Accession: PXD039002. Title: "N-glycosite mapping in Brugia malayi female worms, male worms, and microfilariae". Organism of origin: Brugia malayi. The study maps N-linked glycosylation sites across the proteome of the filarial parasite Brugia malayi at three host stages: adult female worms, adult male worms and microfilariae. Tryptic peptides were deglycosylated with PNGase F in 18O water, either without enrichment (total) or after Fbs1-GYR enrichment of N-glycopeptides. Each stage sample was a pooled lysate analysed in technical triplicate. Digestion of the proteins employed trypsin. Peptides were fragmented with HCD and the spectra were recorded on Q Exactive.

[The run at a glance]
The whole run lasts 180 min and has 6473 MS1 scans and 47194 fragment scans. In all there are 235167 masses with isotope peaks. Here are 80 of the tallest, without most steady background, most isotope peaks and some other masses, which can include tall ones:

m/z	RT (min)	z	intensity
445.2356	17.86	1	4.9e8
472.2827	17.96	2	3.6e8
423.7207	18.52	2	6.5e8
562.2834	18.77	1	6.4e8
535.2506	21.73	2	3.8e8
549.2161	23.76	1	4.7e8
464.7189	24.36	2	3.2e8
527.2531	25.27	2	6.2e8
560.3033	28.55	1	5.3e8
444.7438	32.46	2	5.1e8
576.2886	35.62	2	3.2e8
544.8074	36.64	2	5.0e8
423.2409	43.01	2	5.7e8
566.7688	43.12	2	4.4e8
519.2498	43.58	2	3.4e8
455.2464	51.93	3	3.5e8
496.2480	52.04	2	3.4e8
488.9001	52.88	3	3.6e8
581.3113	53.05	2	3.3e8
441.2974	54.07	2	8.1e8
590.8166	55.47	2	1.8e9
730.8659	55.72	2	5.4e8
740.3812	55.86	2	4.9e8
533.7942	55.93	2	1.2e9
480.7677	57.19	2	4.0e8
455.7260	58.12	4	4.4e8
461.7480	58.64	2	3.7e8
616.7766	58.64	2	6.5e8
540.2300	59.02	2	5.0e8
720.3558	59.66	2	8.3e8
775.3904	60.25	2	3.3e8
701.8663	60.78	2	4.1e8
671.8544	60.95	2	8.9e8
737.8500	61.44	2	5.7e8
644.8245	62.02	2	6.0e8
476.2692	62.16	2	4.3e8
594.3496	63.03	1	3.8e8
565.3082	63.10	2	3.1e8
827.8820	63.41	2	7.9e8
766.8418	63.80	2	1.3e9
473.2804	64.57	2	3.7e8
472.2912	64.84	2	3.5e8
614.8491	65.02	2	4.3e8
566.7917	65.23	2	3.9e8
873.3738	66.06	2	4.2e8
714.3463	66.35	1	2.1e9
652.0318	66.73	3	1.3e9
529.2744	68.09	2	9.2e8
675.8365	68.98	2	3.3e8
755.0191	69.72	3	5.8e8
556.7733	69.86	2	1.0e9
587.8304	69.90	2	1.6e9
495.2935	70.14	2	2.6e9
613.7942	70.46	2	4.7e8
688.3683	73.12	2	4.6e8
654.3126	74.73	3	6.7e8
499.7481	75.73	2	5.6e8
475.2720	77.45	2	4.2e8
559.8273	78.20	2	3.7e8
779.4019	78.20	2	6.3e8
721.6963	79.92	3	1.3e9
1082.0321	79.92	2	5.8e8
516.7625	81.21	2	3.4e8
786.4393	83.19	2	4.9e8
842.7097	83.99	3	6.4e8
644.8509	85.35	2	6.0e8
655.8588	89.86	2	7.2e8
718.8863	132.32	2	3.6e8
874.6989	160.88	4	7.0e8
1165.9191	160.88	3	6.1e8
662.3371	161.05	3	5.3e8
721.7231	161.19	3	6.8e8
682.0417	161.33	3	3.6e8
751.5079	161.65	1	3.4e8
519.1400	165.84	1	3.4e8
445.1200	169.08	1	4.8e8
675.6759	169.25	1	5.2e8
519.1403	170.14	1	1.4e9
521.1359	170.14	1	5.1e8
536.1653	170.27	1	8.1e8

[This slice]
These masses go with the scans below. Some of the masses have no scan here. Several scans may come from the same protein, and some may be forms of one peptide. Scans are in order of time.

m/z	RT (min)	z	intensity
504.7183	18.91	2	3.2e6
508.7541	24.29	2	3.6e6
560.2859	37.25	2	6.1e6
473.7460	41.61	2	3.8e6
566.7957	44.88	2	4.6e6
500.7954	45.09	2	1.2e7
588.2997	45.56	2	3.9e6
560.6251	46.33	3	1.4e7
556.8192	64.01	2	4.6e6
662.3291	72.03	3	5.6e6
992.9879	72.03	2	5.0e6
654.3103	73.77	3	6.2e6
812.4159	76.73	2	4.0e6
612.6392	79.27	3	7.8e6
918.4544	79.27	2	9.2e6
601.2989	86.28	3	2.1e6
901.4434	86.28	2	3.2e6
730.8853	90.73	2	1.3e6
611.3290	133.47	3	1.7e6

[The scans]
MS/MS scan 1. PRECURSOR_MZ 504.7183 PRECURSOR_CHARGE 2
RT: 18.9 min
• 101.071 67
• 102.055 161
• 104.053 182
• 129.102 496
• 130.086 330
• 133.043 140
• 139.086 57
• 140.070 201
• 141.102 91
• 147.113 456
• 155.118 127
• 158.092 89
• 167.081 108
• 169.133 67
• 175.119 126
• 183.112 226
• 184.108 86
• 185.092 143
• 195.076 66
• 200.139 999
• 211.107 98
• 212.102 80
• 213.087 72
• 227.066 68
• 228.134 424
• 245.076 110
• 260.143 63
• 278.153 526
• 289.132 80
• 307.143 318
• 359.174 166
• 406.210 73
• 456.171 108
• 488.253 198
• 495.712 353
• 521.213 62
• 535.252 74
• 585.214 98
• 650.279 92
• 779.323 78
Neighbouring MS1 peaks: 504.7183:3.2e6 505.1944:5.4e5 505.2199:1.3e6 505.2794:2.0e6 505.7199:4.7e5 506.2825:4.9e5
Possible peptides:
1. QTEDEVC[+57.0215]K (99%)
Protein: Bm2144 (Bm2144, A0A1P6BIF5)
Peak labels:
ion	m/z
y1-H2O	129.102
y1	147.113
precursor-H2O++	495.712
y1-NH3	130.086
y2	307.143
imm. E	102.055
imm. C(cam)	133.043
b4-H2O	456.171
b5-H2O	585.214
y5	650.279
b2-H2O	212.102
y2-H2O	289.132
y6	779.323
y4	535.252
y3	406.210
b2-NH3	213.087
a1	101.071

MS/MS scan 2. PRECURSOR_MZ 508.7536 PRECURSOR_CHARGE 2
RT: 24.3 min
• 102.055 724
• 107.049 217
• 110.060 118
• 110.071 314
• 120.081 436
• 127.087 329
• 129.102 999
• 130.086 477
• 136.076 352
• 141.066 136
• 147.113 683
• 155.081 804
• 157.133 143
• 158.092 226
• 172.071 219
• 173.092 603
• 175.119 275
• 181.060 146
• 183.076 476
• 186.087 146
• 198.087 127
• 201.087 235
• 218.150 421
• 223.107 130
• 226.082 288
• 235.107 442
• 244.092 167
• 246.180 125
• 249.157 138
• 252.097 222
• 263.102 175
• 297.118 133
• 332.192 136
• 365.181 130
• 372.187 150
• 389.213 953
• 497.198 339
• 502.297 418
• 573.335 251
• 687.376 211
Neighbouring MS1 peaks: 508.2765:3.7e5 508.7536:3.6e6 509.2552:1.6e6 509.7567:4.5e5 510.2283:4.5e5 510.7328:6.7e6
Possible peptides:
1. EAENAIGNAK (99%)
Protein: BMA-LAM-2, isoform d (bma-lam-2, A0A0J9XNX7)
Peak labels:
ion	m/z
y1-H2O	129.102
y4	389.213
a1	102.055
y1	147.113
a2	173.092
y1-NH3	130.086
b2-H2O	183.076
y2	218.150
y5	502.297
b5-H2O	497.198
int EN-H2O	226.082
y6	573.335
b2	201.087
int NA-CO	158.092
int GN	172.071
y7	687.376
int EN	244.092
y4-NH3	372.187
int NA	186.087
y3	332.192

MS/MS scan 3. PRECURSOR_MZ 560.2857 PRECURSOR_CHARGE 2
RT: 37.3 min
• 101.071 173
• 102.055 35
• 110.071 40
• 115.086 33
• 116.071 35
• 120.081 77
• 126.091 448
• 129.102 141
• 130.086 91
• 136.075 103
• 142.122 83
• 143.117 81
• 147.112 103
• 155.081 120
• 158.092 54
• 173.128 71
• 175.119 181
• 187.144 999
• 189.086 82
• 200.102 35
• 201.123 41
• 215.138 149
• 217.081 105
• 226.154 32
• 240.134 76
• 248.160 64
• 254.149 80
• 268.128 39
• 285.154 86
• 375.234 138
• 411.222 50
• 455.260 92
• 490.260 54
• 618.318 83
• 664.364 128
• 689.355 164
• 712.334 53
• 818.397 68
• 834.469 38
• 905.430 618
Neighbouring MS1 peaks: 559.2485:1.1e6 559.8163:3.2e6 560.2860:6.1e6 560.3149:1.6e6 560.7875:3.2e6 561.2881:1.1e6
Possible peptides:
1. TISEAQDSLR (99%)
Protein: BMA-LAM-2, isoform d (bma-lam-2, A0A0J9XNX7)
Peak labels:
ion	m/z
a2	187.144
y8	905.430
y1	175.119
imm. Q	101.071
y6	689.355
b2	215.138
y3	375.234
int SE	217.081
y5	618.318
int SE-CO	189.086
int IS-CO	173.128
y7	818.397
y4	490.260
y1-NH3	158.092
int IS	201.123
imm. E	102.055
int AQ	200.102

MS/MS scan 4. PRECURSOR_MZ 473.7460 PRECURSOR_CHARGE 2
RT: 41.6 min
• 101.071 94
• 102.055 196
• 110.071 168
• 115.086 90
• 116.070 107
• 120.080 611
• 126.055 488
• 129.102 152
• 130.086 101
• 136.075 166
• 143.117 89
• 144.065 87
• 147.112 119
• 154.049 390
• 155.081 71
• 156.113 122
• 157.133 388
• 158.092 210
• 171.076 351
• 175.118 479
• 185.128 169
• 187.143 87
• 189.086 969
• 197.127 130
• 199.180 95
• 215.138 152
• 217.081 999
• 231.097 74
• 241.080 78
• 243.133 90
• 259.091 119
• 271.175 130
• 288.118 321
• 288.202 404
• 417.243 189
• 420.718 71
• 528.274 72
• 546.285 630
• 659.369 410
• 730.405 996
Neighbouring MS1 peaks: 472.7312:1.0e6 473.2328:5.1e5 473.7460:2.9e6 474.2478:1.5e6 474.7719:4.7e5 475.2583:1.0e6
Possible peptides:
1. SEAIEELR (99%)
Protein: BMA-LAM-2, isoform d (bma-lam-2, A0A0J9XNX7)
Peak labels:
ion	m/z
b2	217.081
y6	730.405
a2	189.086
y4	546.285
y1	175.118
y5	659.369
y2	288.202
int AI-CO	157.133
b3	288.118
y1-NH3	158.092
imm. E	102.055
y3	417.243
int AI	185.128
int IE-CO	215.138
y2-NH3	271.175
int EE	259.091
int IE	243.133
int EE-H2O	241.080
int EE-CO	231.097
y4-H2O	528.274

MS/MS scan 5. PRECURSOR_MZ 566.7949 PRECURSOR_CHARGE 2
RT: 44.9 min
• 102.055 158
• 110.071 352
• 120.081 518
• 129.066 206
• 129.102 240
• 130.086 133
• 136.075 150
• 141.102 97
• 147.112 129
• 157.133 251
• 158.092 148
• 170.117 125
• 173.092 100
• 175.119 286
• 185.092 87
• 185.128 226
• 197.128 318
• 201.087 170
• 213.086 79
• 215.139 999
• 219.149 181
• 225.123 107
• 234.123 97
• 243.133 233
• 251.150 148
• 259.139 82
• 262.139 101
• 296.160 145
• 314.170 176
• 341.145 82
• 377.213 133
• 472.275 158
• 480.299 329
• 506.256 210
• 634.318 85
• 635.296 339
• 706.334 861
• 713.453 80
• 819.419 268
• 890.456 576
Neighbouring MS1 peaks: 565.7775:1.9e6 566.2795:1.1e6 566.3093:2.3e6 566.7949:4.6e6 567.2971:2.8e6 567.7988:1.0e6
Possible peptides:
1. EIALAEETTR (99%)
Protein: BMA-LAM-2, isoform d (bma-lam-2, A0A0J9XNX7)
Peak labels:
ion	m/z
a2	215.139
y6	706.334
y8	890.456
y5	635.296
y1	175.119
y7	819.419
int IA-CO	157.133
b2	243.133
int IA	185.128
y4	506.256
b3	314.170
int AE	201.087
a1	102.055
y1-NH3	158.092
b3-H2O	296.160
y3	377.213
b2-H2O	225.123
int AE-CO	173.092
y2-NH3	259.139

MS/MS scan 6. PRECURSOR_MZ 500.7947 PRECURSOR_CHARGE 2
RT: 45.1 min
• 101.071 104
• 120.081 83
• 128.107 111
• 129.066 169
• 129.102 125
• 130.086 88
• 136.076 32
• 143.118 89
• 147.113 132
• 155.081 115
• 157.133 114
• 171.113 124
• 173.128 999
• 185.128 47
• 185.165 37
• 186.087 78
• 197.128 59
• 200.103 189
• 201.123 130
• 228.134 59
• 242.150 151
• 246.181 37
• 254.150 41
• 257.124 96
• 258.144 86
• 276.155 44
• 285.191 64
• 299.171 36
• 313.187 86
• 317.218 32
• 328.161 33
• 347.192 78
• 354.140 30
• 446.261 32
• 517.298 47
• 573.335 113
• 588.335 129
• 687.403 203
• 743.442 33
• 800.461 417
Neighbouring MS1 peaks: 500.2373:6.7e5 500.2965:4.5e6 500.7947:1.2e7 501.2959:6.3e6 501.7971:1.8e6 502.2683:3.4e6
Possible peptides:
1. SIGGIANAAVK (90%)
Protein: Bm5405 (Bm5405, A0A1I9FZL0)
Peak labels:
ion	m/z
a2	173.128
y9	800.461
int GIA	242.150
y1	147.113
b2	201.123
y1-H2O	129.102
int IG	171.113
int IA-CO	157.133
y6	573.335
int ANA	257.124
int IG-CO	143.118
y1-NH3	130.086
b3	258.144
int AN	186.087
int IGG	228.134
int IA	185.128
y2	246.181
int IAN	299.171
int ANAA	328.161
y8	743.442
y3	317.218
Another precursor seems to contribute: GAAIVAAVAEK/2 at m/z 500.30, with b2 129.066, b3 200.103, y2 276.155, b4 313.187, y3 347.192, y4 446.261, y5 517.298, y6 588.335, y7 687.403

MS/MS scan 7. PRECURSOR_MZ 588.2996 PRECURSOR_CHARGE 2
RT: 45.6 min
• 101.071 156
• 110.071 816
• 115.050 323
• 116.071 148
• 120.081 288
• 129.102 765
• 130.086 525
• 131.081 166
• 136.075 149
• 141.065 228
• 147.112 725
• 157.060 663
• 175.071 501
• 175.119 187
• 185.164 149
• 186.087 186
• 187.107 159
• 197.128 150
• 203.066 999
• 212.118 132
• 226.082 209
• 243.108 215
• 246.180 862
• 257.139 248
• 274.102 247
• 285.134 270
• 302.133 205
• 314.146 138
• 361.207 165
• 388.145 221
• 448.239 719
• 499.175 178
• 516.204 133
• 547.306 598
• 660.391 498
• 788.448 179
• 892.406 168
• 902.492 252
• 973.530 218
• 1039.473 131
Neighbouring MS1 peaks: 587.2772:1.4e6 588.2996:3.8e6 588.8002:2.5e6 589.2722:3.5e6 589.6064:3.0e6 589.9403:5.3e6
Possible peptides:
1. SDANQLVSDVK (99%)
Protein: BMA-LAM-2, isoform d (bma-lam-2, A0A0J9XNX7)
Peak labels:
ion	m/z
b2	203.066
y2	246.180
y1-H2O	129.102
y1	147.112
y4	448.239
y5	547.306
y1-NH3	130.086
a2	175.071
y6	660.391
y8	902.492
b3	274.102
b4	388.145
y9	973.530
int NQ	243.108
int VSD	302.133
int AN	186.087
y7	788.448
b5-NH3	499.175
y3	361.207
int VS	187.107
imm. Q	101.071
int ANQ	314.146
b5	516.204

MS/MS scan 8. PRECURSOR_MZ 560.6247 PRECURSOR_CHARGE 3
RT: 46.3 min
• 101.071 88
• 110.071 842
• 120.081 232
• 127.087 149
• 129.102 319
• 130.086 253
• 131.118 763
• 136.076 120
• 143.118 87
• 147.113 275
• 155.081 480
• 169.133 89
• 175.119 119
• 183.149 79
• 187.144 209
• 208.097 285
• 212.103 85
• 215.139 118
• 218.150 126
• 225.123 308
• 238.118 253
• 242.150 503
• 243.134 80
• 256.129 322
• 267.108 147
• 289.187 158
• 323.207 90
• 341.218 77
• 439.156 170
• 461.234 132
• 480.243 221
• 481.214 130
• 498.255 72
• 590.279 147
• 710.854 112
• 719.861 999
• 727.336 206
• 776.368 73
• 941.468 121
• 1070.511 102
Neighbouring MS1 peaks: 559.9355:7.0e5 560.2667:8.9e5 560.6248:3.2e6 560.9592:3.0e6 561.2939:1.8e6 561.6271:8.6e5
Possible peptides:
1. LQPGTIETIHEGDAAK (99%)
Protein: Bm2144 (Bm2144, A0A1P6BIF5)
Peak labels:
ion	m/z
y14++	719.861
imm. H	110.071
b2	242.150
int PG	155.081
int PGT	256.129
y1-H2O	129.102
b2-NH3	225.123
y1	147.113
y1-NH3	130.086
int PGT-H2O	238.118
b5-NH3	480.243
int TI-CO	187.144
y7	727.336
int HEGD	439.156
y3	289.187
int PG-CO	127.087
y6	590.279
int HE	267.108
y5	461.234
y2	218.150
y9	941.468
int TI	215.139
y14-H2O++	710.854
y10	1070.511
imm. Q	101.071
int IE	243.134
int PGTIE	498.255

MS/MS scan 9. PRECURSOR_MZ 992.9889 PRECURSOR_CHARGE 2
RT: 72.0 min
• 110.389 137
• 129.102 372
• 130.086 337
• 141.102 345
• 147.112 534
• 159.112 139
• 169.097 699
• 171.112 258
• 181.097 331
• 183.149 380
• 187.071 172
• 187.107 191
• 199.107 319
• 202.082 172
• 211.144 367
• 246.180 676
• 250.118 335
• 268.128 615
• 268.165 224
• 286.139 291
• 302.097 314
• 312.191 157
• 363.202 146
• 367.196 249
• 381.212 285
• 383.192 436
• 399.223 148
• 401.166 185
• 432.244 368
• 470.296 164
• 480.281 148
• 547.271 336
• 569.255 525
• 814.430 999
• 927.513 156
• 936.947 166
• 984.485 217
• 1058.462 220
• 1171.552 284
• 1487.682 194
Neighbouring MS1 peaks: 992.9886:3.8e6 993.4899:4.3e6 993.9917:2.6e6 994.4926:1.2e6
Possible peptides:
1. LPTSVNSDEDIPAVDADVK (99%)
Protein: Bm2144 (Bm2144, A0A1P6BIF5)
Peak labels:
ion	m/z
y8	814.430
int PA	169.097
y2	246.180
int PTS-H2O	268.128
y1	147.112
int PAVDAD	569.255
int PAVD	383.192
a2	183.149
y1-H2O	129.102
y4	432.244
b2	211.144
int PA-CO	141.102
y1-NH3	130.086
y5	547.271
int PT-H2O	181.097
int PT	199.107
int DAD	302.097
int PTS	286.139
b4-H2O	381.212
b11	1171.552
int AV	171.112
int PAV	268.165
b10	1058.462
y14	1487.682
int SV	187.107
int VDAD	401.166
int DA	187.071
int NS	202.082
b3	312.191
y9	927.513
b5-H2O	480.281
b4	399.223
int SV-CO	159.112

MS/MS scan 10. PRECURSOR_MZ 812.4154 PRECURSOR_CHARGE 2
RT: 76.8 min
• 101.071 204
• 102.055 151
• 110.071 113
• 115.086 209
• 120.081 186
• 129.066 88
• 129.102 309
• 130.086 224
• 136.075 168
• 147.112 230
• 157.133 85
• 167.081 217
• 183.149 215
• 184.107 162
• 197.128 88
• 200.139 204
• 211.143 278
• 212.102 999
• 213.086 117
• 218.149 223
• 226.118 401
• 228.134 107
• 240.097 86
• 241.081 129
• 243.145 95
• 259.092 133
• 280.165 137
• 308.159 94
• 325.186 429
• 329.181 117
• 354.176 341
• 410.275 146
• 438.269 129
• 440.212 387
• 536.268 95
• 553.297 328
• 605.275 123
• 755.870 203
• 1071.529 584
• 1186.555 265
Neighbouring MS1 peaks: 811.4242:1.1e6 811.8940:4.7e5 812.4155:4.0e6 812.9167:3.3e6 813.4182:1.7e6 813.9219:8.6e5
Possible peptides:
1. LPNIDPQQIEEEAK (99%)
Protein: BMA-LAM-2, isoform d (bma-lam-2, A0A0J9XNX7)
Peak labels:
ion	m/z
int PN	212.102
y9	1071.529
b3	325.186
int PQ	226.118
int PNID	440.212
int PQQ	354.176
b5	553.297
y1-H2O	129.102
b2	211.143
y10	1186.555
y1	147.112
y1-NH3	130.086
y2	218.149
a2	183.149
imm. Q	101.071
y2-H2O	200.139
y13++	755.870
int PN-CO	184.107
imm. E	102.055
a4	410.275
int EE	259.092
int EE-H2O	241.081
b4	438.269
y5	605.275
int DP	213.086
y3-H2O	329.181
int NI	228.134
y9++	536.268
b3-NH3	308.159

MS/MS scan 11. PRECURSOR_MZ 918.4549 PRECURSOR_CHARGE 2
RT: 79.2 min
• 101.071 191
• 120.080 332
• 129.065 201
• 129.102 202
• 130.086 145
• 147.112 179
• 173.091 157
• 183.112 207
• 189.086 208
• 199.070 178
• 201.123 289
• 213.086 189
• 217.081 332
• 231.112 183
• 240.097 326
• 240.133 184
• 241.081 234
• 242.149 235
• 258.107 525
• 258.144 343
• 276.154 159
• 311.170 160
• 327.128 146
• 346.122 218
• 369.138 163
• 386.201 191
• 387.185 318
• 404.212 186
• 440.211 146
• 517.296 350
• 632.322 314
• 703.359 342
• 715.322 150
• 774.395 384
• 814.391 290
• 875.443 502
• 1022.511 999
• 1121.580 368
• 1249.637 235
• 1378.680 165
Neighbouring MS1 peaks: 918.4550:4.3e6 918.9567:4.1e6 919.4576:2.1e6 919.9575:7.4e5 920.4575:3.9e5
Possible peptides:
1. AGLSEEQVFTAADLQEK (99%)
Protein: Bm2144 (Bm2144, A0A1P6BIF5)
Peak labels:
ion	m/z
y9	1022.511
int EQ	258.107
y8	875.443
y7	774.395
y10	1121.580
y4	517.296
y2-H2O	258.144
y6	703.359
imm. F	120.080
int SE	217.081
int EQ-H2O	240.097
y3-NH3	387.185
y5	632.322
b8	814.391
int LS	201.123
y11	1249.637
b3	242.149
int SEE	346.122
int SE-CO	189.086
int LS-H2O	183.112
y1-H2O	129.102
b2	129.065
y3-H2O	386.201
a2	101.071
y3	404.212
y1	147.112
int SE-H2O	199.070
y12	1378.680
b4-H2O	311.170
y2	276.154
int TA	173.091
b7	715.322
b5-H2O	440.211
y1-NH3	130.086

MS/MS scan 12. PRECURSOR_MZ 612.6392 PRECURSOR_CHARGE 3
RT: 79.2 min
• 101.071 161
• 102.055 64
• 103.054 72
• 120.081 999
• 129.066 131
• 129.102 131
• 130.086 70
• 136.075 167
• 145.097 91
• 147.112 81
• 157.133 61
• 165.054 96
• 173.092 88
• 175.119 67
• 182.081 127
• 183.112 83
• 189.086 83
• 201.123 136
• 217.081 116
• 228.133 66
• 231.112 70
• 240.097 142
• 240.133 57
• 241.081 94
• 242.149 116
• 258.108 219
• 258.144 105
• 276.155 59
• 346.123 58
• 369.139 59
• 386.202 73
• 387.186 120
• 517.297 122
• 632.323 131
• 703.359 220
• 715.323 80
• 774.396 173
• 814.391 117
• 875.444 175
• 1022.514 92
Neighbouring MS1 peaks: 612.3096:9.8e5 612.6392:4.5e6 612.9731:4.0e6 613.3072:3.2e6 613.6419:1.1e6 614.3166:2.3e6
Same neutral mass as scan 11, at another charge and at about the same time. The peaks in common include that scan's y1, y2, y4, y5, y6, y7, y8 and y9.
Possible peptides:
1. AGLSEEQVFTAADLQEK (99%)
Protein: Bm2144 (Bm2144, A0A1P6BIF5)
Peak labels:
ion	m/z
imm. F	120.081
y6	703.359
int EQ	258.108
y8	875.444
y7	774.396
a2	101.071
int EQ-H2O	240.097
int LS	201.123
y1-H2O	129.102
b2	129.066
y5	632.323
y4	517.297
y3-NH3	387.186
b8	814.391
b3	242.149
int SE	217.081
y2-H2O	258.144
y9	1022.514
int TA-CO	145.097
int TA	173.092
int LS-H2O	183.112
int SE-CO	189.086
y1	147.112
b7	715.323
y3-H2O	386.202
y1-NH3	130.086
int QV	228.133
imm. E	102.055
y2	276.155
int SEE	346.123

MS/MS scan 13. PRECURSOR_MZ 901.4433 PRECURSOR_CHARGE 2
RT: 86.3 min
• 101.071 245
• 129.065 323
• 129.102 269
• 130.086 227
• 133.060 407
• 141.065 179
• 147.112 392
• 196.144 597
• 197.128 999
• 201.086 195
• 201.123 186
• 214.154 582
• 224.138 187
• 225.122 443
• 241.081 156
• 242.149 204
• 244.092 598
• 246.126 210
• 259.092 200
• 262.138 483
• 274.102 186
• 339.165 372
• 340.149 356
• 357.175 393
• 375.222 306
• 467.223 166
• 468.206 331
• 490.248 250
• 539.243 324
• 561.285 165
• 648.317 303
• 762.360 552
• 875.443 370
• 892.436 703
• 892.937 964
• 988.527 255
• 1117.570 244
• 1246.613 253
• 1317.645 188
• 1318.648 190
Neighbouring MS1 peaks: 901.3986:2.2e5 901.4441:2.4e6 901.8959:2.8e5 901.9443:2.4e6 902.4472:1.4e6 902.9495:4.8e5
Possible peptides:
1. QLDQAEELLNSADLDK (99%)
Protein: BMA-LAM-2, isoform d (bma-lam-2, A0A0J9XNX7)
Peak labels:
ion	m/z
precursor-H2O++ 13C	892.937
precursor-H2O++	892.436
int DQ	244.092
a2	214.154
y7	762.360
y2	262.138
b2-NH3	225.122
b3	357.175
y1	147.112
b3-H2O	339.165
y8	875.443
b3-NH3	340.149
b4-NH3	468.206
b5-NH3	539.243
y3	375.222
y6	648.317
y1-H2O	129.102
y9	988.527
y11	1246.613
y4	490.248
a1	101.071
y10	1117.570
y1-NH3	130.086
b2	242.149
int EE	259.092
int AE	201.086
y12 13C	1318.648
y12	1317.645
b2-H2O	224.138
int SAD	274.102
b4-H2O	467.223
y5	561.285
int EE-H2O	241.081

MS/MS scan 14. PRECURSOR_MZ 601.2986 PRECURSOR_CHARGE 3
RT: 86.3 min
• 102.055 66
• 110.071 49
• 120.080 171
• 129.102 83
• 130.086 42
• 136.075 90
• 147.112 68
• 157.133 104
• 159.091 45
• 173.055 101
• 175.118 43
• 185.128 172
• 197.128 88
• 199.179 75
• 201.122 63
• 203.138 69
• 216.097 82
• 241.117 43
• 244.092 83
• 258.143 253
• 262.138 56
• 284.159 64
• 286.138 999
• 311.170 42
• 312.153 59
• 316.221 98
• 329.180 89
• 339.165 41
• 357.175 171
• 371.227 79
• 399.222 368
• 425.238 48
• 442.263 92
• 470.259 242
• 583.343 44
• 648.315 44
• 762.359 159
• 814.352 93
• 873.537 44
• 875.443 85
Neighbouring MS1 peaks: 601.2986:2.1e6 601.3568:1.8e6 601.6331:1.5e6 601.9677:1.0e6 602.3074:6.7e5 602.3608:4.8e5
The same neutral mass as scan 13, in a different charge state and at about the same time. The peaks in common include that scan's b3, y1, y2, y6, y7 and y8.
Possible peptides:
1. QLDQAEELLNSADLDK (90%)
Protein: BMA-LAM-2, isoform d (bma-lam-2, A0A0J9XNX7)
Peak labels:
ion	m/z
b3	357.175
y7	762.359
b7	814.352
a3	329.180
y8	875.443
y1-H2O	129.102
y1	147.112
imm. E	102.055
y2	262.138
y6	648.315
y1-NH3	130.086
b3-H2O	339.165

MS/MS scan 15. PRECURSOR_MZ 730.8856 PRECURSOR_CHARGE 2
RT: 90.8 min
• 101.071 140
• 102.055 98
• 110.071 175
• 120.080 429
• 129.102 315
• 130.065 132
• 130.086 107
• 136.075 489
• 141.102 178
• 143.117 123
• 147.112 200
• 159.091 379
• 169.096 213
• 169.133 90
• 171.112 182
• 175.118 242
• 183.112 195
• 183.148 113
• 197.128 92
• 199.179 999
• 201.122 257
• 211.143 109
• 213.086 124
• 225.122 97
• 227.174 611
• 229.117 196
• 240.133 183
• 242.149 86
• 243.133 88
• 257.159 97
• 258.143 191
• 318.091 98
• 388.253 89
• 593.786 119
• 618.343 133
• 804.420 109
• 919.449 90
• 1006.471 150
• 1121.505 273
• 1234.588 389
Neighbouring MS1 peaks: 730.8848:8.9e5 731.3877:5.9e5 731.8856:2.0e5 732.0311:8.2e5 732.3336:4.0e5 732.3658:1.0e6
Possible peptides:
1. LLLDSDWTELQK (99%)
Protein: BMA-VPS-33.1 (Bma-vps-33.1, A0A4E9F721)
Peak labels:
ion	m/z
a2	199.179
b2	227.174
y10	1234.588
imm. W	159.091
y1-H2O	129.102
y9	1121.505
int LD-CO	201.122
y1	147.112
int LD	229.117
y2-NH3	258.143
y8	1006.471
imm. Q	101.071
y5	618.343
y6	804.420
y1-NH3	130.086
imm. E	102.055
int DSD	318.091
int EL-H2O	225.122
y2-H2O	257.159
y7	919.449
y3	388.253
int EL	243.133
int LQ	242.149

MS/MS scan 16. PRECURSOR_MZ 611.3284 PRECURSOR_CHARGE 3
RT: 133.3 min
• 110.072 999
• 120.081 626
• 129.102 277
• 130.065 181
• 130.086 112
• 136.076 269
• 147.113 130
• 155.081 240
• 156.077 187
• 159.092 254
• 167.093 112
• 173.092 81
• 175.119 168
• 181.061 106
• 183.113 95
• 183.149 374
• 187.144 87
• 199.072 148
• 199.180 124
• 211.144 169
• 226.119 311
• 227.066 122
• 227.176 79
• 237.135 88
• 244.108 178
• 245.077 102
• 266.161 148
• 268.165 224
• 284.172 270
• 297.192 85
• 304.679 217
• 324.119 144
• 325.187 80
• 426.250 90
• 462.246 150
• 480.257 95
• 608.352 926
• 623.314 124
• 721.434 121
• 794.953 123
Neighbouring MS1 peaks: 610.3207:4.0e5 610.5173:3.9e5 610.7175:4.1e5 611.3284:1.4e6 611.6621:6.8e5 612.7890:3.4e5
Possible peptides:
1. EDPIGWVNSLIPGAVHK (90%)
Protein: Bm2144 (Bm2144, A0A1P6BIF5)
Peak labels:
ion	m/z
imm. H	110.072
y6	608.352
int PI-CO	183.149
int PGA	226.119
y1-H2O	129.102
y2	284.172
imm. W	159.092
int PG	155.081
int PIG	268.165
y6++	304.679
int GW	244.108
int PI	211.144
int PGAVH	462.246
y2-H2O	266.161
b3-H2O	324.119
y1	147.113
int LI-CO	199.180
b2-H2O	227.066
y7	721.434
y1-NH3	130.086
b2	245.077
int VH	237.135
int PGAV	325.187
int LI	227.176

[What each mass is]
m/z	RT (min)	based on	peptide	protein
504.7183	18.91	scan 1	QTEDEVC[+57.0215]K	Bm2144 (A0A1P6BIF5)
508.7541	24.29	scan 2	EAENAIGNAK	bma-lam-2
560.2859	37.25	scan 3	TISEAQDSLR	bma-lam-2
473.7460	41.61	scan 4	SEAIEELR	bma-lam-2
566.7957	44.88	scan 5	EIALAEETTR	bma-lam-2
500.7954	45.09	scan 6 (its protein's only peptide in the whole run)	SIGGIANAAVK	Bm5405 (A0A1I9FZL0) (rests on one peptide)
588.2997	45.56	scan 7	SDANQLVSDVK	bma-lam-2
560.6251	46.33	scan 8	LQPGTIETIHEGDAAK	Bm2144 (A0A1P6BIF5)
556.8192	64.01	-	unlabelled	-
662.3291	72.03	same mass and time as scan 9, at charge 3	LPTSVNSDEDIPAVDADVK	Bm2144 (A0A1P6BIF5)
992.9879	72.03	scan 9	LPTSVNSDEDIPAVDADVK	Bm2144 (A0A1P6BIF5)
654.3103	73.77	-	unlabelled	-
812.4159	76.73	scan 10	LPNIDPQQIEEEAK	bma-lam-2
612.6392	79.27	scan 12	AGLSEEQVFTAADLQEK	Bm2144 (A0A1P6BIF5)
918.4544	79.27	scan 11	AGLSEEQVFTAADLQEK	Bm2144 (A0A1P6BIF5)
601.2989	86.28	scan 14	QLDQAEELLNSADLDK	bma-lam-2
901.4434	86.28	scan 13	QLDQAEELLNSADLDK	bma-lam-2
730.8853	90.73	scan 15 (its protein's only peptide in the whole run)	LLLDSDWTELQK	Bma-vps-33.1 (rests on one peptide)
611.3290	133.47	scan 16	EDPIGWVNSLIPGAVHK	Bm2144 (A0A1P6BIF5)

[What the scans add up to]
- Scans 1, 8, 9, 11, 12 and 16: 5 peptides of Bm2144 (Bm2144, A0A1P6BIF5). These scans cover residues 27-45, 70-86, 138-153, 173-189 and 275-282 of its 298 residues.
- Scans 2, 3, 4, 5, 7, 10, 13 and 14: 7 peptides of BMA-LAM-2, isoform d (bma-lam-2, A0A0J9XNX7). These scans cover residues 1306-1319, 1414-1421, 1429-1448, 1491-1501, 1541-1550 and 1573-1588 of its 1644 residues.